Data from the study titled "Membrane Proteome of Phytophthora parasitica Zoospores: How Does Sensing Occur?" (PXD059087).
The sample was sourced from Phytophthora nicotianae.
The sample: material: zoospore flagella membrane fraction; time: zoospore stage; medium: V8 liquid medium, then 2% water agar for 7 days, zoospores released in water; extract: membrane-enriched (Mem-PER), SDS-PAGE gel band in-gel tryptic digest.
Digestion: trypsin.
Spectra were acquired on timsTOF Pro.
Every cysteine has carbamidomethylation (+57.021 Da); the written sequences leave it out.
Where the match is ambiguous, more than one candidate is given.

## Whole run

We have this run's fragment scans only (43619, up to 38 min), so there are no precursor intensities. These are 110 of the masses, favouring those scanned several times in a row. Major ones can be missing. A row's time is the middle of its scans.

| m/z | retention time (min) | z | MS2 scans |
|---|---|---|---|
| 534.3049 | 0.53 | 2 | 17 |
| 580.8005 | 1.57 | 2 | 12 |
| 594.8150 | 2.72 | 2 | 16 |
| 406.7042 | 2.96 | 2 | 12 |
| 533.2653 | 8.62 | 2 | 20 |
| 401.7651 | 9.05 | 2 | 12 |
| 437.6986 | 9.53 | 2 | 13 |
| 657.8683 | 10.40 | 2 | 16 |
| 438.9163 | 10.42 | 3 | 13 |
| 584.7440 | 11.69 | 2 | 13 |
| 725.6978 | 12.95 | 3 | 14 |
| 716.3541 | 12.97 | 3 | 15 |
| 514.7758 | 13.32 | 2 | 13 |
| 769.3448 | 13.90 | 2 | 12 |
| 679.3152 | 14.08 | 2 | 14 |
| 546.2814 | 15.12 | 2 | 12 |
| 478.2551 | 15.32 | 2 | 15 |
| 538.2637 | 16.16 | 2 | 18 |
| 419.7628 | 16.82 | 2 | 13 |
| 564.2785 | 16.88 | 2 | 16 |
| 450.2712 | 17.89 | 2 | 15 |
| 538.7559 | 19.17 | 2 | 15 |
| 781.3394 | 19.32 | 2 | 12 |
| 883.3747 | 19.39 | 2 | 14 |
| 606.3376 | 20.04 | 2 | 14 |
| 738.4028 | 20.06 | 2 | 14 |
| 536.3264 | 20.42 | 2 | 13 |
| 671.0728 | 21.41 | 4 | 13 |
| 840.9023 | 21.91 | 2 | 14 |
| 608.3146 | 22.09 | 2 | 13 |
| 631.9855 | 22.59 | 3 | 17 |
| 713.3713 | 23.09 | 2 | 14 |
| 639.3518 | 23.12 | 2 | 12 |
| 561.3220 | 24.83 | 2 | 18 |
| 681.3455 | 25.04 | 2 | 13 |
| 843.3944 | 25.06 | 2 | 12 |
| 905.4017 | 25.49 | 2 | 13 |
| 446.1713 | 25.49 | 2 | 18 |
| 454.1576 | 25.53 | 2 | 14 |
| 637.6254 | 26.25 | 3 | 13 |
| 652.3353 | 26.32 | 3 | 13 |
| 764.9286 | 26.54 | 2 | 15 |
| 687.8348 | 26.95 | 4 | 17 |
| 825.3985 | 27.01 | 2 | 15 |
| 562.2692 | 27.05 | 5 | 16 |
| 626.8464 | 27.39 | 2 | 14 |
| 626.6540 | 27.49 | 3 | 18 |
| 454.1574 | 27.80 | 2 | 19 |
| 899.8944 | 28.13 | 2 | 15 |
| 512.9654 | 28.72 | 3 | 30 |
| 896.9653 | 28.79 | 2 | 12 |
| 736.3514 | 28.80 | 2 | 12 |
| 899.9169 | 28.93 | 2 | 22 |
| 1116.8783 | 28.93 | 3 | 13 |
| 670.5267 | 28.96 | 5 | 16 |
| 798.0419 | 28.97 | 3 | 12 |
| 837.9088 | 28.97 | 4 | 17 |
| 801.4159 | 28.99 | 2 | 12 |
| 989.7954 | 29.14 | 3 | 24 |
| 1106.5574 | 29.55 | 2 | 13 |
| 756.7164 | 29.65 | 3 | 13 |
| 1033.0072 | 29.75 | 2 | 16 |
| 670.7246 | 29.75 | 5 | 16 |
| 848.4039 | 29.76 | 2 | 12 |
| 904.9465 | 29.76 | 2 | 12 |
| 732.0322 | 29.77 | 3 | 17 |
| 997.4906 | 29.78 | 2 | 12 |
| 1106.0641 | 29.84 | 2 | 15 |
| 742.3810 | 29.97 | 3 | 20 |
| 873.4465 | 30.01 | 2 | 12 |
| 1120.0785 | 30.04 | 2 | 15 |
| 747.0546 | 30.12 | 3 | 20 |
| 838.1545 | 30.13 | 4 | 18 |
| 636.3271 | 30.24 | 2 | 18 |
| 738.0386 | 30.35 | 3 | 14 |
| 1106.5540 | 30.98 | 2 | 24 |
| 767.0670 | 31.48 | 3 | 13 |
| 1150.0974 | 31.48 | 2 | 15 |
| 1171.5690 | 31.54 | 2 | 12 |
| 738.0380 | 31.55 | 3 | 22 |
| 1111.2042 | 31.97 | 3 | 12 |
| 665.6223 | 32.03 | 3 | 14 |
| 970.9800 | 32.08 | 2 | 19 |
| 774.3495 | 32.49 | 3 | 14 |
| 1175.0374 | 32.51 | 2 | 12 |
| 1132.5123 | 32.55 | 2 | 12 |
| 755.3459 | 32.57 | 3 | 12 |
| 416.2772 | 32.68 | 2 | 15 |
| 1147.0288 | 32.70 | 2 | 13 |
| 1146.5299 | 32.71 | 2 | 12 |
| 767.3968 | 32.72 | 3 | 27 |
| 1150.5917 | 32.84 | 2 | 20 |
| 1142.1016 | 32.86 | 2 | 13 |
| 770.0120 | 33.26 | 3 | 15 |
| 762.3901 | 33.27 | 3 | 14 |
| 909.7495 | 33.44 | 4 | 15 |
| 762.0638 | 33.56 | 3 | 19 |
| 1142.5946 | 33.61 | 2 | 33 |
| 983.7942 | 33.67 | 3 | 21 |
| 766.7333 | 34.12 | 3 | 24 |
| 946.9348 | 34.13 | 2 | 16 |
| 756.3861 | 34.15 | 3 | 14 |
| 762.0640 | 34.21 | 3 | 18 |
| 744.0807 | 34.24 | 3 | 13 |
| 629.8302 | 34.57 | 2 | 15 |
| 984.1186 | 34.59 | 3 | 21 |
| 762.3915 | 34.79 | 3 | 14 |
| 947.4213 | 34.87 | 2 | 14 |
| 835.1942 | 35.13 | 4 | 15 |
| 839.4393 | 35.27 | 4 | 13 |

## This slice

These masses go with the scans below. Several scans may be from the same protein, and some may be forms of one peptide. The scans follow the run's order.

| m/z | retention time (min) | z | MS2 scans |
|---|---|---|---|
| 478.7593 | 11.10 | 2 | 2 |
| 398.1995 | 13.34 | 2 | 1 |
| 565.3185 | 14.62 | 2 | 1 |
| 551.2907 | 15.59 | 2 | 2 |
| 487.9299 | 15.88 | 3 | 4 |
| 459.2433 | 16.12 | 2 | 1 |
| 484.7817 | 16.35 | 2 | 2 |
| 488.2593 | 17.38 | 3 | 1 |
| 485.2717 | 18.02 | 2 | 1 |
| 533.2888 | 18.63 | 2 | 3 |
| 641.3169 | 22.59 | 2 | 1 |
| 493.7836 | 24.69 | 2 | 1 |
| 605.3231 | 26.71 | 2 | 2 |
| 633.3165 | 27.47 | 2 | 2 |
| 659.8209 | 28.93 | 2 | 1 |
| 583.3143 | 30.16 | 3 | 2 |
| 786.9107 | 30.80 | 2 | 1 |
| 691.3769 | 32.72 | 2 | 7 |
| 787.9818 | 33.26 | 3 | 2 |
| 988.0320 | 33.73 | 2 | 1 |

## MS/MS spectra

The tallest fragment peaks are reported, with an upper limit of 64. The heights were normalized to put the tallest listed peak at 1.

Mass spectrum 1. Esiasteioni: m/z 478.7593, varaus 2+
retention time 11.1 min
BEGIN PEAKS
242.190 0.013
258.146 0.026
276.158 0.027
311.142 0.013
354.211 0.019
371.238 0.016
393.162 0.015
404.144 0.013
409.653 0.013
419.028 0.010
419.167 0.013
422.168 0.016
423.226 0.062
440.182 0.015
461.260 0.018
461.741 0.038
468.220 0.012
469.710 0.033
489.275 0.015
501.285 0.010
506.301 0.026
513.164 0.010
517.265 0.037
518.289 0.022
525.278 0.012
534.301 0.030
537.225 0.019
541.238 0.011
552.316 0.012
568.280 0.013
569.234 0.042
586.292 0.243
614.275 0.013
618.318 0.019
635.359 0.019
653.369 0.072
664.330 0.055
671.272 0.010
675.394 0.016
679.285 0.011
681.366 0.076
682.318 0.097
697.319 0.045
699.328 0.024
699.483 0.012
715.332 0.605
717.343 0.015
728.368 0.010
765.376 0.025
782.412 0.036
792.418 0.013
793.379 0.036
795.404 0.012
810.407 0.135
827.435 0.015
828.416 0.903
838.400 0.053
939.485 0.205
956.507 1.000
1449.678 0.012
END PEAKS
Peak identities: y2 +EK at 276.16, y3 +F at 423.23, y4 +Y at 586.29, y5 +E at 715.33, y6 +L at 828.42, b2 +KL at 242.19, b3 +E at 371.24, b4 +Y at 534.30, b5 +F at 681.37, b6 +E at 810.41, y2-H2O at 258.15, y4-H2O at 568.28, y5-H2O at 697.32, b3-NH3 at 354.21, b4-NH3 at 517.27, b5-NH3 at 664.33, b6-NH3 at 793.38, a4 at 506.30, a5 at 653.37, a6 at 782.41, int. YF at 311.14, int. EYF at 440.18
Plausible peptides:
1. KLEYFEK (confident)
From: 60S acidic ribosomal protein P0 (AM587_10017793, W2GXL1)

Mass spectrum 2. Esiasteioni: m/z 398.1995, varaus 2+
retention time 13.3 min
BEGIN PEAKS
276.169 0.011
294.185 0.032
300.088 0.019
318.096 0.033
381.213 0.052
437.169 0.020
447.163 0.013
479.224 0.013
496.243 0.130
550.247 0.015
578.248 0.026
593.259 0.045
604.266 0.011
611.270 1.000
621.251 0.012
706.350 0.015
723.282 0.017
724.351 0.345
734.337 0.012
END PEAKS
Peak identities: y2 +FK at 294.19, y3 +S at 381.21, y4 +D at 496.24, y5 +D at 611.27, y6 +L at 724.35, y5-H2O at 593.26, y6-H2O at 706.35, int. DDS at 318.10
Plausible peptides:
1. ALDDSFK (confident)
From: Succinate dehydrogenase [ubiquinone] iron-sulfur subunit, mitochondrial (AM588_10002771, A0A0W8CSB2)

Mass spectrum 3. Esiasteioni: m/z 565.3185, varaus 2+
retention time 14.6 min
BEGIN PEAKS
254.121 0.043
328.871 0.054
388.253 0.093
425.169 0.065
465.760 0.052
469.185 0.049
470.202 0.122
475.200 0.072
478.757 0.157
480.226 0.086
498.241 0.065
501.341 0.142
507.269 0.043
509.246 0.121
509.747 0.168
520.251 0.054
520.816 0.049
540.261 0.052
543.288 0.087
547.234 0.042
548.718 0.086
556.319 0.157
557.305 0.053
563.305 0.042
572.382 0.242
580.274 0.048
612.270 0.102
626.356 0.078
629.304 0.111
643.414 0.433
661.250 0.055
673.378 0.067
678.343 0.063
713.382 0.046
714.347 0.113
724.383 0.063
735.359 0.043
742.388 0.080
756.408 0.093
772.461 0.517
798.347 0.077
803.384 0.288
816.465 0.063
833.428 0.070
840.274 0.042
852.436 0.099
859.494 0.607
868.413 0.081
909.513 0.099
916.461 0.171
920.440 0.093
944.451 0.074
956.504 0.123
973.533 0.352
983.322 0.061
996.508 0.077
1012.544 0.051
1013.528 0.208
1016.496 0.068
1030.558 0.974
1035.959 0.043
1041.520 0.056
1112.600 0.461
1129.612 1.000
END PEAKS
Peak identities: y3 +LQK at 388.25, y4 +L at 501.34, y5 +A at 572.38, y6 +A at 643.41, y7 +E at 772.46, y8 +S at 859.49, y9 +N at 973.53, y10 +G at 1030.56, y9-NH3 at 956.50, y9-NH3 2+ at 478.76, y10-H2O at 1012.54, y10-NH3 at 1013.53, y10-NH3 2+ at 507.27, b7-NH3 at 612.27, precursor-H2O 2+ at 556.32
Plausible peptides:
1. VGNSEAALLQK (confident)
From: 60S acidic ribosomal protein P0 (AM587_10017793, W2GXL1)

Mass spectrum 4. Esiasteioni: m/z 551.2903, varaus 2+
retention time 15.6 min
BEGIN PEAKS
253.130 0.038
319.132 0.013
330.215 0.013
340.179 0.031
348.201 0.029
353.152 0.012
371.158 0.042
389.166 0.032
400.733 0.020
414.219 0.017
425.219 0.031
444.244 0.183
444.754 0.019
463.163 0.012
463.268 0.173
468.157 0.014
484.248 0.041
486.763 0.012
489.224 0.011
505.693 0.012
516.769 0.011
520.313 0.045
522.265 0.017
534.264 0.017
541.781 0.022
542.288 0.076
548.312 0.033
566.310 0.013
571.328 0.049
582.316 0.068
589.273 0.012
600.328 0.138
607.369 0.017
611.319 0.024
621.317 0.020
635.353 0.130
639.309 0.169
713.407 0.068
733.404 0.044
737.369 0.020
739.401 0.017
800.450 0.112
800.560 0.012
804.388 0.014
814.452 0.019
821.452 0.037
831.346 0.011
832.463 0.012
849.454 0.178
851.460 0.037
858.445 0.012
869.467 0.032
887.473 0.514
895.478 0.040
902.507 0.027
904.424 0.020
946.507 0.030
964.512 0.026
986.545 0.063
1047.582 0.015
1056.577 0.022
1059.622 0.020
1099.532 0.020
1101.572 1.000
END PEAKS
Peak identities: y2 +PH at 253.13, y4 +PL at 463.27, y5 +H at 600.33, y6 +I at 713.41, y7 +S at 800.45, y8 +S at 887.47, y8 2+ at 444.24, y9 +V at 986.55, b4 at 389.17, b6 +IH at 639.31, b8 +PL at 849.45, b8 2+ at 425.22, b9 +P at 946.51, y8-H2O at 869.47, b4-H2O at 371.16, b5-H2O at 484.25, a6 at 611.32, a8 at 821.45, precursor-H2O 2+ at 542.29, precursor at 1101.57
Plausible peptides:
1. DVSSIHPLPH (confident)
From: Succinate dehydrogenase [ubiquinone] iron-sulfur subunit, mitochondrial (AM588_10002771, A0A0W8CSB2)

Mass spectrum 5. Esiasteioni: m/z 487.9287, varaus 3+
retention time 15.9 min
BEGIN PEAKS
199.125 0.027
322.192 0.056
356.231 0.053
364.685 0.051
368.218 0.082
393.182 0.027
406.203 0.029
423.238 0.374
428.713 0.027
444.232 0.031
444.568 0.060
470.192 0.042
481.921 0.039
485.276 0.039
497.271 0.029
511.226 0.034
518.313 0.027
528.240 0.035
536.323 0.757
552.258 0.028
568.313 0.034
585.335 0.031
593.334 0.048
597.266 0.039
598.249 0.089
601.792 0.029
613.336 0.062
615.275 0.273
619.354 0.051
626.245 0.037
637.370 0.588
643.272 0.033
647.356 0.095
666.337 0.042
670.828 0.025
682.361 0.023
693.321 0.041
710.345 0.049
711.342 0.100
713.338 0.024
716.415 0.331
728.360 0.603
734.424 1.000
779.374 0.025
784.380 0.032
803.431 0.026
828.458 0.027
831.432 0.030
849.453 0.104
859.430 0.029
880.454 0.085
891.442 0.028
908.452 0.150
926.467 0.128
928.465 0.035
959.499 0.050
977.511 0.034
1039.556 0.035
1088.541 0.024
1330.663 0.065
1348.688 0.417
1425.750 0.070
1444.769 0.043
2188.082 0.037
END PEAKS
Peak identities: y2 +FR at 322.19, y3 +T at 423.24, y4 +L at 536.32, y5 +T at 637.37, y6 +P at 734.42, y7 +D at 849.45, y8 +Q at 977.51, y11 +KNE at 1348.69, b3 +IKN at 356.23, b4 +E at 485.28, b5 +Q at 613.34, b6 +D at 728.36, b6 2+ at 364.69, b8 +PT at 926.47, b9 +L at 1039.56, y4-H2O at 518.31, y5-H2O at 619.35, y6-H2O at 716.42, y7-H2O at 831.43, y8-H2O at 959.50, y9-H2O at 1088.54, y10-H2O 2+ at 601.79, y11-NH3 2+ at 666.34, b6-H2O at 710.35, b6-NH3 at 711.34, b8-H2O at 908.45, int. EQDP at 470.19
Plausible peptides:
1. IKNEQDPTLTFR (confident)
From: Succinate dehydrogenase [ubiquinone] iron-sulfur subunit, mitochondrial (AM588_10002771, A0A0W8CSB2)

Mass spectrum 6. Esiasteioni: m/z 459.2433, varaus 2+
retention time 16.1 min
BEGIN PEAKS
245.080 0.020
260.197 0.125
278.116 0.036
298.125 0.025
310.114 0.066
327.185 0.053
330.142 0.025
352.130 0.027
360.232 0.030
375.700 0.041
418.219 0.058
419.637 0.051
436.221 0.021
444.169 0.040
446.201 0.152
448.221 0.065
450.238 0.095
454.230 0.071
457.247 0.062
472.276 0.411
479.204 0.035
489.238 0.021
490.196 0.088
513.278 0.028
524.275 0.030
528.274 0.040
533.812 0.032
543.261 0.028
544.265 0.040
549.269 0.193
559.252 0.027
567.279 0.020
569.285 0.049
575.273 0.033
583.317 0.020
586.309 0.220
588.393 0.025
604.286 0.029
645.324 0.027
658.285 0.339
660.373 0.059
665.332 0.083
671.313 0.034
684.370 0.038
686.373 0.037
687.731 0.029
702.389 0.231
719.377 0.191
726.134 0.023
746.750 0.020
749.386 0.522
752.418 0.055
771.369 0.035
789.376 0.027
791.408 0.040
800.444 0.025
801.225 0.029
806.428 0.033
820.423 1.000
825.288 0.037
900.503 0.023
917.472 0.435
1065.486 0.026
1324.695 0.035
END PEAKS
Peak identities: y2 +LK at 260.20, y4 +PD at 472.28, y6 +YN at 749.39, y7 +A at 820.42, b4 at 446.20, b5 +P at 543.26, b6 +D at 658.29, b7 +L at 771.37, precursor-H2O 2+ at 450.24, precursor at 917.47, int. YN at 278.12, int. YNPD at 490.20
Plausible peptides:
1. PAYNPDLK (confident)
From: Succinate dehydrogenase [ubiquinone] iron-sulfur subunit, mitochondrial (AM588_10002771, A0A0W8CSB2)

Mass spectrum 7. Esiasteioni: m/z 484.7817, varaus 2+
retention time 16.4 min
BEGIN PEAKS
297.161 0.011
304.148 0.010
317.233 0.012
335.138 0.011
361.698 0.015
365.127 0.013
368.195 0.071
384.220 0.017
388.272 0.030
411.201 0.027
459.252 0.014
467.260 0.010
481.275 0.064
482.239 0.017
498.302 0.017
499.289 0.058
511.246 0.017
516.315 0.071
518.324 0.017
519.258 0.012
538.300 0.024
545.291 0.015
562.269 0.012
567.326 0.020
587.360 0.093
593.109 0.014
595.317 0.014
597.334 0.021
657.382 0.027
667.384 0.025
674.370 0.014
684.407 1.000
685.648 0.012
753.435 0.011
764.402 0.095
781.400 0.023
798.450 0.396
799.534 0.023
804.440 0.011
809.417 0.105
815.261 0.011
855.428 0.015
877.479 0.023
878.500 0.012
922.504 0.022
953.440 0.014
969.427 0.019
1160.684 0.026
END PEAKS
Peak identities: y5 at 516.32, y6 +A at 587.36, y7 +P at 684.41, y8 +N at 798.45, y5-NH3 at 499.29, y7-NH3 at 667.38, b9-H2O at 804.44, int. PAQA at 368.20, int. NPAQ at 411.20, int. PAQAI at 481.28, int. PAQAIG at 538.30
Plausible peptides:
1. GLNPAQAIGK (fairly confident)
From: Succinate dehydrogenase [ubiquinone] iron-sulfur subunit, mitochondrial (AM588_10002771, A0A0W8CSB2)

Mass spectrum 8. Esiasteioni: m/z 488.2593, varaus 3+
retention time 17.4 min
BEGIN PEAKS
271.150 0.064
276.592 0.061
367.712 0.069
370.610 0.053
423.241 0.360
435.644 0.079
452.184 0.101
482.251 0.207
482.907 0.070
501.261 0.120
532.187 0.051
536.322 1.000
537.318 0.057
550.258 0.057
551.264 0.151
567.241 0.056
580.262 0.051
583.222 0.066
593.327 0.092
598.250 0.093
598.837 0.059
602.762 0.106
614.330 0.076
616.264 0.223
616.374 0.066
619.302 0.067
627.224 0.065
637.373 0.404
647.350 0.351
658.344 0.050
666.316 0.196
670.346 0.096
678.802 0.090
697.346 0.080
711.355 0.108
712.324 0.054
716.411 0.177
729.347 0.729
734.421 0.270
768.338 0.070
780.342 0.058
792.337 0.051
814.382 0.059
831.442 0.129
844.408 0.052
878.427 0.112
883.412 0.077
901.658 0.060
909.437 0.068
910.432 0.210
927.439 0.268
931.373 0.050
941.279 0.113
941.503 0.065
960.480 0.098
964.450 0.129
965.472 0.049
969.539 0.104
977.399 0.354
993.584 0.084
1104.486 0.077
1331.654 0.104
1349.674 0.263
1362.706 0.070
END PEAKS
Against scan 5, the neutral mass is about 0.99 Da heavier. Recurring here: scan 5's y3, y4, y5 and y6. Moved by the same mass: scan 5's b6 to 729.35, b8 to 927.44, y11 to 1349.67.
Peak identities: y3 +TFR at 423.24, y4 +L at 536.32, y5 +T at 637.37, y6 +P at 734.42, y6 2+ at 367.71, y11 at 1349.67, b6 at 729.35, b8 +PT at 927.44, y6-H2O at 716.41, y7-H2O at 831.44, y8-NH3 at 960.48, y11-H2O at 1331.65, b6-NH3 at 712.32, b8-H2O at 909.44, b8-NH3 at 910.43, precursor-H2O 3+ at 482.25
Plausible peptides:
1. IKN(+0.98)EQDPTLTFR (tentative)
2. IKNEQ(+0.98)DPTLTFR (doubtful)
From: Succinate dehydrogenase [ubiquinone] iron-sulfur subunit, mitochondrial (AM588_10002771, A0A0W8CSB2)

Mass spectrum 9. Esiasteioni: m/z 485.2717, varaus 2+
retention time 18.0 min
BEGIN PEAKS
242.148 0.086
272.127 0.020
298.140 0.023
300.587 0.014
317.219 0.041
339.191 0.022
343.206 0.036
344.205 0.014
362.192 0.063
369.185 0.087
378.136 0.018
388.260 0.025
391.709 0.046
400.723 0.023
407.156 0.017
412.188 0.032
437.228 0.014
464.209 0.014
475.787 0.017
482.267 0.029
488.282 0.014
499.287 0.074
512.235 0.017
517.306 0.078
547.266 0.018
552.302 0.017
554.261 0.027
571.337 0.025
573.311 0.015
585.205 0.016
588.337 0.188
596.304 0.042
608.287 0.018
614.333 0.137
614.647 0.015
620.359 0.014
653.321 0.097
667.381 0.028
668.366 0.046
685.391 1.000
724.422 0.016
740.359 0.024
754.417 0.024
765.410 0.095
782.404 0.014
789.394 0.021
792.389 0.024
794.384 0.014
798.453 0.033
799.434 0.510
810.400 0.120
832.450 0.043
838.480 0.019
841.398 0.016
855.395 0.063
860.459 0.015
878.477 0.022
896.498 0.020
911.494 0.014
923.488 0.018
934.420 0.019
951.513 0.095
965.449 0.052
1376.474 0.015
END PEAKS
Against scan 7, this peptide measures about 0.98 Da heavier. Shifted by that mass: scan 7's y5 to 517.31, y6 to 588.34, y7 to 685.39, y8 to 799.43.
Peak identities: y3 +IGK at 317.22, y4 +A at 388.26, y5 +Q(+0.98) at 517.31, y6 +A at 588.34, y7 +P at 685.39, y8 +N at 799.43, b7 at 653.32, y7-NH3 at 668.37, y8-NH3 at 782.40, y8-NH3 2+ at 391.71, int. AQ(+0.98)A at 272.13, int. PAQ(+0.98) at 298.14
Plausible peptides:
1. GLNPAQ(+0.98)AIGK (confident)
From: Succinate dehydrogenase [ubiquinone] iron-sulfur subunit, mitochondrial (AM588_10002771, A0A0W8CSB2)

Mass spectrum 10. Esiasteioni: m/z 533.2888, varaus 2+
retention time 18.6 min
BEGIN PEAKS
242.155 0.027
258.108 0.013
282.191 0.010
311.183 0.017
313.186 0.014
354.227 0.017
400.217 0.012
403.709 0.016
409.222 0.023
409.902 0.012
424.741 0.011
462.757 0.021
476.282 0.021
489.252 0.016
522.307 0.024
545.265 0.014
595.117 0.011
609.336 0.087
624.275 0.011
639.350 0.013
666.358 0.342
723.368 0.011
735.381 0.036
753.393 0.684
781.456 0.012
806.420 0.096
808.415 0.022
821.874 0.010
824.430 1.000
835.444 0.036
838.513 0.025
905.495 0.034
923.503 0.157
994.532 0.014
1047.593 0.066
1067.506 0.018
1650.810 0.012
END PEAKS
Peak identities: y3 +SFR at 409.22, y4 +L at 522.31, y5 +S at 609.34, y6 +G at 666.36, y7 +S at 753.39, y8 +A at 824.43, y9 +V at 923.50, y10 +A at 994.53, b4 at 313.19, b5 +S at 400.22, y7-H2O at 735.38, y8-H2O at 806.42, y8-H2O 2+ at 403.71, y9-H2O at 905.50, y10-NH3 2+ at 489.25, b8-H2O at 639.35
Plausible peptides:
1. AAVASGSLSFR (confident)
From: 5'-nucleotidase (L914_03421, W2NWC8)

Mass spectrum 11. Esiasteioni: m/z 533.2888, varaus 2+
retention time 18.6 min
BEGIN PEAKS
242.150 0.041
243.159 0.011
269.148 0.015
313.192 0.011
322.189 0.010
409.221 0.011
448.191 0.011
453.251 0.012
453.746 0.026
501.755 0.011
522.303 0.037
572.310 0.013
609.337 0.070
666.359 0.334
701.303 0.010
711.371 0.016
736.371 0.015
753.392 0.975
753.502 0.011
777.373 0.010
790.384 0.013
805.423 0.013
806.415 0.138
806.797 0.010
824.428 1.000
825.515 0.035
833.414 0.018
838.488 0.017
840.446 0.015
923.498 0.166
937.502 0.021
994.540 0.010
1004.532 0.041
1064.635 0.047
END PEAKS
The same precursor as scan 10 and at about the same time. Shared peaks include that scan's y3, y4, y5, y6, y7, y8, y9 and y10.
Peak identities: y2 +FR at 322.19, y3 +S at 409.22, y4 +L at 522.30, y5 +S at 609.34, y6 +G at 666.36, y7 +S at 753.39, y8 +A at 824.43, y9 +V at 923.50, y10 +A at 994.54, b3 +AAV at 242.15, b4 +A at 313.19, y7-NH3 at 736.37, y8-H2O at 806.42, y9-H2O 2+ at 453.25
Plausible peptides:
1. AAVASGSLSFR (confident)
From: 5'-nucleotidase (L914_03421, W2NWC8)

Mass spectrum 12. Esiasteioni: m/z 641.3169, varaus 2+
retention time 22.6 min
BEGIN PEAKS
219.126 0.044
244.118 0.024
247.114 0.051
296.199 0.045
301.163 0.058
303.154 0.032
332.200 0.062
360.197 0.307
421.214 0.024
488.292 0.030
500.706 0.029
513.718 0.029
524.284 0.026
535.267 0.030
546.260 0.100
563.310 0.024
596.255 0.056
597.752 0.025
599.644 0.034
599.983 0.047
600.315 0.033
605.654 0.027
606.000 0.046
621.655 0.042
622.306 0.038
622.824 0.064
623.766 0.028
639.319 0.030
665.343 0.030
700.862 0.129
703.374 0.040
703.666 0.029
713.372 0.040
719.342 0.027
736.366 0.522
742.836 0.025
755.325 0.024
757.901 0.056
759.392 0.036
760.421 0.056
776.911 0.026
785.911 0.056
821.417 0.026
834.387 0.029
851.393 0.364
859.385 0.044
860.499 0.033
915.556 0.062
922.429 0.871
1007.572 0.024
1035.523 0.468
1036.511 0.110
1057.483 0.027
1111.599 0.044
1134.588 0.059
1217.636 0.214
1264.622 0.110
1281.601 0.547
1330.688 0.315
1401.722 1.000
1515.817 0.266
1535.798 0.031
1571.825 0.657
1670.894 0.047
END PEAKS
Peak identities: y4 at 524.28, y5 +D at 639.32, y6 +P at 736.37, y7 +D at 851.39, y8 +A at 922.43, y9 +I at 1035.52, y10 +V at 1134.59, b2 +M(+15.99)V at 247.11, b3 +I at 360.20, b5 +AD at 546.26, b8 +PDT at 859.39, y6-NH3 at 719.34, b3-CH4SO at 296.20, a3 at 332.20
Plausible peptides:
1. M(+15.99)VIADPDTFTR (confident)
From: 5'-nucleotidase (L914_03421, W2NWC8)

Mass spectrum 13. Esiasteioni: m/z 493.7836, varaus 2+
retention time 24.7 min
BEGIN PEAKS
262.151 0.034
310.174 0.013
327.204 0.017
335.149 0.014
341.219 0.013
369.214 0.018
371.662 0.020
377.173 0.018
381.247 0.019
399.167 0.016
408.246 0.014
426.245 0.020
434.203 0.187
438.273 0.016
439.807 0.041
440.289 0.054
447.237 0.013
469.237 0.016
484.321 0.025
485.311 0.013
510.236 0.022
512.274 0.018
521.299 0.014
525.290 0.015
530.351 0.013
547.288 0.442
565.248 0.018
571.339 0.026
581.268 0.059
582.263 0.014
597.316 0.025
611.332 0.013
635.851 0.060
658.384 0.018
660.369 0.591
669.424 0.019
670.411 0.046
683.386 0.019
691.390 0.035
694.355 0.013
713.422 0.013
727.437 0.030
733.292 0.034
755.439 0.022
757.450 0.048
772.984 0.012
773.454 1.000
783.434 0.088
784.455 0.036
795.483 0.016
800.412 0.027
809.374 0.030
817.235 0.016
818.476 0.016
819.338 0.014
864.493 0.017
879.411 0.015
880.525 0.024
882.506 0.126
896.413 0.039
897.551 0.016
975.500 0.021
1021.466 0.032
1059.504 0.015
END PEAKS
Peak identities: y2 +SR at 262.15, y3 +D at 377.17, y4 +G at 434.20, y5 +L at 547.29, y6 +L at 660.37, y7 +L at 773.45, b3 +NVL at 327.20, b4 +L at 440.29, y7-H2O at 755.44, b3-NH3 at 310.17
Plausible peptides:
1. NVLLLGDSR (confident)
From: 5'-nucleotidase (L914_03421, W2NWC8)
Probable co-eluting peptide: RLTIPSDLAYGDR/3 at m/z 492.93, with y4 at 510.24, y5 at 581.27, y6 at 694.36, b7 at 783.43, y8 at 896.41

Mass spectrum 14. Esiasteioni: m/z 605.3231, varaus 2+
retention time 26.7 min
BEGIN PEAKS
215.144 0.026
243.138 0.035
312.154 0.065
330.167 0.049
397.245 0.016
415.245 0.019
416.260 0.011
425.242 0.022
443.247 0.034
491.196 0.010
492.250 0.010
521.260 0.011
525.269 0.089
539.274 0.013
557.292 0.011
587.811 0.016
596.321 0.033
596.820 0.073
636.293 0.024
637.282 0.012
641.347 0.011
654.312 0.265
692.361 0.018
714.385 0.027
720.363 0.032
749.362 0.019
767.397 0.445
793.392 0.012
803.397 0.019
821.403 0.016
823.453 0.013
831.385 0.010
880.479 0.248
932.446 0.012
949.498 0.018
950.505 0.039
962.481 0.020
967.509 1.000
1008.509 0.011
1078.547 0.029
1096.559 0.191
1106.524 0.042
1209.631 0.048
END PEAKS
Peak identities: y4 at 525.27, y5 +E at 654.31, y6 +L at 767.40, y7 +L at 880.48, y8 +S at 967.51, y9 +E at 1096.56, b2 +LE at 243.14, b3 +S at 330.17, b4 +L at 443.25, b8 at 962.48, y5-H2O at 636.29, y5-NH3 at 637.28, y8-H2O at 949.50, y9-H2O at 1078.55, b3-H2O at 312.15, b4-H2O at 425.24, precursor-H2O 2+ at 596.32, precursor-NH3 2+ at 596.82
Plausible peptides:
1. LESLLENYTK (confident)
From: 60S acidic ribosomal protein P0 (AM587_10017793, W2GXL1)

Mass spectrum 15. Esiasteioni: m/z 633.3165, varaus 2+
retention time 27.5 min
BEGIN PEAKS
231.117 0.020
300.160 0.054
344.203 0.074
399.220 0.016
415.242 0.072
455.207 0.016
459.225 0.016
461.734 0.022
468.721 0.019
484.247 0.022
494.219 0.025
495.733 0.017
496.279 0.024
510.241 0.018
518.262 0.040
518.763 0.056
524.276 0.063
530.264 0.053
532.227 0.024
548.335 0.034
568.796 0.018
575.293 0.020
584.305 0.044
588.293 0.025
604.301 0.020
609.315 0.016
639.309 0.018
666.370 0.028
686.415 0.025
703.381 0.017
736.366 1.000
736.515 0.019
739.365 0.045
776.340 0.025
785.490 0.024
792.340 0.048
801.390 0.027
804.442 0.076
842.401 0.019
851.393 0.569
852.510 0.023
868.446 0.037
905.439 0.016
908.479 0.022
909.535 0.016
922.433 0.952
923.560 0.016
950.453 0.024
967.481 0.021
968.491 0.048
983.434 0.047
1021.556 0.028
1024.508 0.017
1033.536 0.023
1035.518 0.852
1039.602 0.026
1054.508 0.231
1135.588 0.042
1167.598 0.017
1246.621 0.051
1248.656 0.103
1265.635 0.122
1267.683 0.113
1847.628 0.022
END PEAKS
Against scan 12, this peptide measures about 16.00 Da lighter. Shared peaks include that scan's y5, y6, y7, y8 and y9. Shifted by that mass: that scan's b2 to 231.12, b3 to 344.20, b5 to 530.26.
Peak identities: y5 at 639.31, y6 +P at 736.37, y7 +D at 851.39, y8 +A at 922.43, y9 +I at 1035.52, y9 2+ at 518.26, b2 +MV at 231.12, b3 +I at 344.20, b4 +A at 415.24, b5 +D at 530.26, b6-H2O at 609.32
Plausible peptides:
1. MVIADPDTFTR (confident)
From: 5'-nucleotidase (L914_03421, W2NWC8)

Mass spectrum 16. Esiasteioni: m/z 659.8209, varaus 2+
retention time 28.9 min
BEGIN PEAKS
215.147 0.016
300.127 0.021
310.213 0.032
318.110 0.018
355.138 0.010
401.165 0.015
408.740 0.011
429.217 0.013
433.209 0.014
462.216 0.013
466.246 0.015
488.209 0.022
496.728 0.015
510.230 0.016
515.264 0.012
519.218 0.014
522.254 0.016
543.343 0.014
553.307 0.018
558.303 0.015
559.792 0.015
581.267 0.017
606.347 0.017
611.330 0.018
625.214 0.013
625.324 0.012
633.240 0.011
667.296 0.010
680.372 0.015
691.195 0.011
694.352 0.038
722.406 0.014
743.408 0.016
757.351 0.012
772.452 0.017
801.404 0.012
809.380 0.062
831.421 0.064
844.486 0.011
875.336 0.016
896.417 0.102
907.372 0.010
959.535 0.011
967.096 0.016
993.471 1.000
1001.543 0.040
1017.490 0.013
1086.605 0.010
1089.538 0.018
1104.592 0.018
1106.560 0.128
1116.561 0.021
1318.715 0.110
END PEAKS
Peak identities: y7 at 831.42, y9 +GL at 1001.54, y10 +D at 1116.56, b3 +MAD at 318.11, b5 +GL at 488.21
Plausible peptides:
1. MADGLDADEIIR (fairly confident)
From: 5'-nucleotidase (L914_03421, W2NWC8)

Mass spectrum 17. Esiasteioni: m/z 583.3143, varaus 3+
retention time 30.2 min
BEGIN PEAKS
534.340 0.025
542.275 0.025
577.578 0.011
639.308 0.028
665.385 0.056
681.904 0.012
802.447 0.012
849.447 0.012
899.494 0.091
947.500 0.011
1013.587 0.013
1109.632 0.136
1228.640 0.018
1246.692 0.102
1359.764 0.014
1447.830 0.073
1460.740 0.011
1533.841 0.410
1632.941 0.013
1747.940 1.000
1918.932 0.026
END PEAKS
Compared with scan 4, this peptide measures about 646.36 Da heavier. Recurring here: that scan's b6 and b8. Moved by the same mass: that scan's y2 to 899.49 (y7 here), y4 to 1109.63 (y9 here), y5 to 1246.69 (y10 here), y6 to 1359.76 (y11 here), y8 to 1533.84 (y13 here).
Peak identities: y4 at 534.34, y5 +M at 665.39, y6 +H at 802.45, y7 +P at 899.49, y9 +PL at 1109.63, y10 +H at 1246.69, y11 +I at 1359.76, y13 +SS at 1533.84, b6 at 639.31, b8 +PL at 849.45, b13 at 1460.74, precursor at 1747.94
Plausible peptides:
1. DVSSIHPLPHMFVIR (confident)
From: Succinate dehydrogenase [ubiquinone] iron-sulfur subunit, mitochondrial (AM588_10002771, A0A0W8CSB2)

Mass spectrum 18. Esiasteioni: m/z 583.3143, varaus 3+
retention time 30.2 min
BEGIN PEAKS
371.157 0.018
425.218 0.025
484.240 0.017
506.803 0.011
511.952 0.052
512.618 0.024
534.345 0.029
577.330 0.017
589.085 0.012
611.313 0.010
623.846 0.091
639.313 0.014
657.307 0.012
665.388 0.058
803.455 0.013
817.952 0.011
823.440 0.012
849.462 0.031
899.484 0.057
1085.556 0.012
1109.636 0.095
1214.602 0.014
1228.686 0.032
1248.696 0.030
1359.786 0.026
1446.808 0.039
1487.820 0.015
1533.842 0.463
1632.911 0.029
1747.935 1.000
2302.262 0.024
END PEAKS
The same precursor as scan 17 and at about the same time. Recurring here: scan 17's b6, b8, y4, y5, y7, y9, y11 and y13.
Peak identities: y4 at 534.35, y5 +M at 665.39, y7 +PH at 899.48, y9 +PL at 1109.64, y10 2+ +H at 623.85, y11 +I at 1359.79, y12 +S at 1446.81, y13 +S at 1533.84, y13 3+ at 511.95, y14 +V at 1632.91, b6 at 639.31, b8 +PL at 849.46, b11 +PHM at 1214.60, b4-H2O at 371.16, b5-H2O at 484.24, a6 at 611.31, precursor at 1747.94, int. SSIH at 425.22
Plausible peptides:
1. DVSSIHPLPHMFVIR (confident)
From: Succinate dehydrogenase [ubiquinone] iron-sulfur subunit, mitochondrial (AM588_10002771, A0A0W8CSB2)

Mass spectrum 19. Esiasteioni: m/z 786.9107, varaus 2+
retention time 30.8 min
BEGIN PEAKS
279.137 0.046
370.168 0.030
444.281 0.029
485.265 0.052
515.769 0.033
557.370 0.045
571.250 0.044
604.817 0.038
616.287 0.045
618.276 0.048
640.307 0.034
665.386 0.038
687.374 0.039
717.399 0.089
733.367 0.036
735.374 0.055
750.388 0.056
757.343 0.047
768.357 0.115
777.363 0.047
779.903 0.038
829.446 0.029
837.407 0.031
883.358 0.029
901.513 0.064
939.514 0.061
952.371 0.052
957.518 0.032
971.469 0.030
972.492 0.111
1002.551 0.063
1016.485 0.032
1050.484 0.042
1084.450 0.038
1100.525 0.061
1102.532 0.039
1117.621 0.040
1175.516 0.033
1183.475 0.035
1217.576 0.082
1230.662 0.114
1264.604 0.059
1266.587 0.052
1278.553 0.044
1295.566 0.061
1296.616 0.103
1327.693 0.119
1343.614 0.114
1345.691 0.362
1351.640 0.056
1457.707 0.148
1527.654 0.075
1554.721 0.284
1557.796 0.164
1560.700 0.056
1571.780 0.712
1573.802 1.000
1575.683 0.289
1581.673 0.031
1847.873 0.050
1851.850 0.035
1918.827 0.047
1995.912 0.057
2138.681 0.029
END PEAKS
Peak identities: y4 at 444.28, y5 +L at 557.37, y6 +C at 717.40, y8 +LA at 901.51, y9 +T at 1002.55, y12 +GGN at 1230.66, y13 +D at 1345.69, b6 at 571.25, y13-H2O at 1327.69, b8-NH3 at 768.36
Plausible peptides:
1. NIDGGNTLACLSPIK (confident)
From: Succinate dehydrogenase [ubiquinone] iron-sulfur subunit, mitochondrial (AM588_10002771, A0A0W8CSB2)

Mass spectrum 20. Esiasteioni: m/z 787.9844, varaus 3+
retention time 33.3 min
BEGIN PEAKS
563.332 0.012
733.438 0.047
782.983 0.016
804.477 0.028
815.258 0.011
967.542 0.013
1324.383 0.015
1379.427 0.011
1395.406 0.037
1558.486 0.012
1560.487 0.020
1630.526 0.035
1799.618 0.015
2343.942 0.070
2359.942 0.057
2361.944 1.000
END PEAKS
Peak identities: nothing assigned
Plausible peptides: unidentified

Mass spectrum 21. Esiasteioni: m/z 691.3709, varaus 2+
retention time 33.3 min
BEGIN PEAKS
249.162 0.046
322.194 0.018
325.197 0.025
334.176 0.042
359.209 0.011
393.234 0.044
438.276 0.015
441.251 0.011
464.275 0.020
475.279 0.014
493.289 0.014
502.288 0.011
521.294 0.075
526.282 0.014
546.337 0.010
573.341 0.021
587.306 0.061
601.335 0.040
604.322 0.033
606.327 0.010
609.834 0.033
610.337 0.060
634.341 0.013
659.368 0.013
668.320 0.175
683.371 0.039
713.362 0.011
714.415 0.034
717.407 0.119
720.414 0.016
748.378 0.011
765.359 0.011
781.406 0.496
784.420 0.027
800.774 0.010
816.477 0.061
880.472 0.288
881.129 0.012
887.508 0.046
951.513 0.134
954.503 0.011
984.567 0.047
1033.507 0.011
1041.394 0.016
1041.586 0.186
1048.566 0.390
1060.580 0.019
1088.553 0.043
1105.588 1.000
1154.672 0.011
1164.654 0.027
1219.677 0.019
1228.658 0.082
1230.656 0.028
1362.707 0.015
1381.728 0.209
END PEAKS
Peak identities: y5 at 668.32, y6 +L at 781.41, y7 +V at 880.47, y8 +A at 951.51, y9 +P at 1048.57, y10 +G at 1105.59, y11 2+ +L at 609.83, b3 +YLG at 334.18, b6 +PAV at 601.34, b7 +L at 714.42, y5-CH4SO at 604.32, y6-CH4SO at 717.41, y7-CH4SO at 816.48, y8-CH4SO at 887.51, y9-CH4SO at 984.57, y10-CH4SO at 1041.59, y10-NH3 at 1088.55, y11-CH4SO at 1154.67, a2 at 249.16, a6 at 573.34, precursor-CH4SO 2+ at 659.37, precursor at 1381.73
Plausible peptides:
1. YLGPAVLM(+15.99)QAFR (confident)
From: Succinate dehydrogenase [ubiquinone] iron-sulfur subunit, mitochondrial (AM588_10002771, A0A0W8CSB2)

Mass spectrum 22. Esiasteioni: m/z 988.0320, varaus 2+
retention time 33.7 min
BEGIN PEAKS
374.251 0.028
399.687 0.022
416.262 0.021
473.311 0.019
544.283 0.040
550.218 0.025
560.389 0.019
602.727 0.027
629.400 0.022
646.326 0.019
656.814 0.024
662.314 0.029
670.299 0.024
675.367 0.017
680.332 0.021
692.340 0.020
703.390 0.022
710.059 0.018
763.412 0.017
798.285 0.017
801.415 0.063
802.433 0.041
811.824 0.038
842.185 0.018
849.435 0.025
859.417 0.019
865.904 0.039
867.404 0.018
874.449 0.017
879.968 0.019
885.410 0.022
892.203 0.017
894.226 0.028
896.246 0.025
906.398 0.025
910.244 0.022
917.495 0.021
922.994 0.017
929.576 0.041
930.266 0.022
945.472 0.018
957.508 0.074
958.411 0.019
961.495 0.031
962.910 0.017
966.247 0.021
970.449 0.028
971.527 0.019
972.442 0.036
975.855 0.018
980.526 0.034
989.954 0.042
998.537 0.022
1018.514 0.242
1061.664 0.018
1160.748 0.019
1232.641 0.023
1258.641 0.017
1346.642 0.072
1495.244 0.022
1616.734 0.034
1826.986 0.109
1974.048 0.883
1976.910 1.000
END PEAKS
Peak identities: y3 +QIR at 416.26, y5 +MQ at 675.37, y7 +AQ at 874.45, y8 +S at 961.50, y9 +G at 1018.51, y12 +DNV at 1346.64, y15 2+ +VGV at 801.42, b3 +IFL at 374.25, b4 +V at 473.31, b6 +GV at 629.40, y16-NH3 2+ at 849.44
Plausible peptides:
1. IFLVGVDNVGSAQMQQIR (fairly confident)
From: 60S acidic ribosomal protein P0 (AM587_10017793, W2GXL1)

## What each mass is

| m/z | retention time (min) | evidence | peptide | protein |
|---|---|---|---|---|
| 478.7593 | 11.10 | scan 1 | KLEYFEK | 60S acidic ribosomal protein P0 (W2GXL1) |
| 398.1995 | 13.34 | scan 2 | ALDDSFK | Succinate dehydrogenase [ubiquinone] iron-sulfur subunit, mitochondrial (A0A0W8CSB2) |
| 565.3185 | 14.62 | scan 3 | VGNSEAALLQK | 60S acidic ribosomal protein P0 (W2GXL1) |
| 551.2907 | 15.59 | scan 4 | DVSSIHPLPH | Succinate dehydrogenase [ubiquinone] iron-sulfur subunit, mitochondrial (A0A0W8CSB2) |
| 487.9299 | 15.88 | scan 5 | IKNEQDPTLTFR | Succinate dehydrogenase [ubiquinone] iron-sulfur subunit, mitochondrial (A0A0W8CSB2) |
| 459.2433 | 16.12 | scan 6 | PAYNPDLK | Succinate dehydrogenase [ubiquinone] iron-sulfur subunit, mitochondrial (A0A0W8CSB2) |
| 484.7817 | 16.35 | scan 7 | GLNPAQAIGK | Succinate dehydrogenase [ubiquinone] iron-sulfur subunit, mitochondrial (A0A0W8CSB2) |
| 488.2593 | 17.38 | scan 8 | IKN(+0.98)EQDPTLTFR (site uncertain) | Succinate dehydrogenase [ubiquinone] iron-sulfur subunit, mitochondrial (A0A0W8CSB2) |
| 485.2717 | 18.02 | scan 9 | GLNPAQ(+0.98)AIGK | Succinate dehydrogenase [ubiquinone] iron-sulfur subunit, mitochondrial (A0A0W8CSB2) |
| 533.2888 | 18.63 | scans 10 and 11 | AAVASGSLSFR | 5'-nucleotidase (W2NWC8) |
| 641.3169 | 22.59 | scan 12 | M(+15.99)VIADPDTFTR | 5'-nucleotidase (W2NWC8) |
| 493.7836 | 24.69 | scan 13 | NVLLLGDSR | 5'-nucleotidase (W2NWC8) |
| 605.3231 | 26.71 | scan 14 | LESLLENYTK | 60S acidic ribosomal protein P0 (W2GXL1) |
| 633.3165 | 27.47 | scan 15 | MVIADPDTFTR | 5'-nucleotidase (W2NWC8) |
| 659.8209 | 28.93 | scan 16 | MADGLDADEIIR | 5'-nucleotidase (W2NWC8) |
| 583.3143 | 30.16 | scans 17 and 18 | DVSSIHPLPHMFVIR | Succinate dehydrogenase [ubiquinone] iron-sulfur subunit, mitochondrial (A0A0W8CSB2) |
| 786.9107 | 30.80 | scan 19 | NIDGGNTLACLSPIK | Succinate dehydrogenase [ubiquinone] iron-sulfur subunit, mitochondrial (A0A0W8CSB2) |
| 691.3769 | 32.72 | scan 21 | YLGPAVLM(+15.99)QAFR | Succinate dehydrogenase [ubiquinone] iron-sulfur subunit, mitochondrial (A0A0W8CSB2) |
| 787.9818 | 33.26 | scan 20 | unknown | - |
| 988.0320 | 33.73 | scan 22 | IFLVGVDNVGSAQMQQIR | 60S acidic ribosomal protein P0 (W2GXL1) |

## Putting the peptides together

- Scans 1, 3, 14 and 22: 4 peptides of 60S acidic ribosomal protein P0 (AM587_10017793, W2GXL1). These scans cover residues 8-42 and 167-177 of its 317 residues.
- Scans 2, 4, 5, 6, 7, 8, 9, 17, 18, 19 and 21: 8 peptides of Succinate dehydrogenase [ubiquinone] iron-sulfur subunit, mitochondrial (AM588_10002771, A0A0W8CSB2). These scans cover residues 23-30, 78-89, 107-121, 125-139, 207-218, 234-240 and 257-266 of its 275 residues.
- Scans 10, 11, 12, 13, 15 and 16: 4 peptides of 5'-nucleotidase (L914_03421, W2NWC8). These scans cover residues 48-58, 167-177, 288-296 and 301-312 of its 358 residues.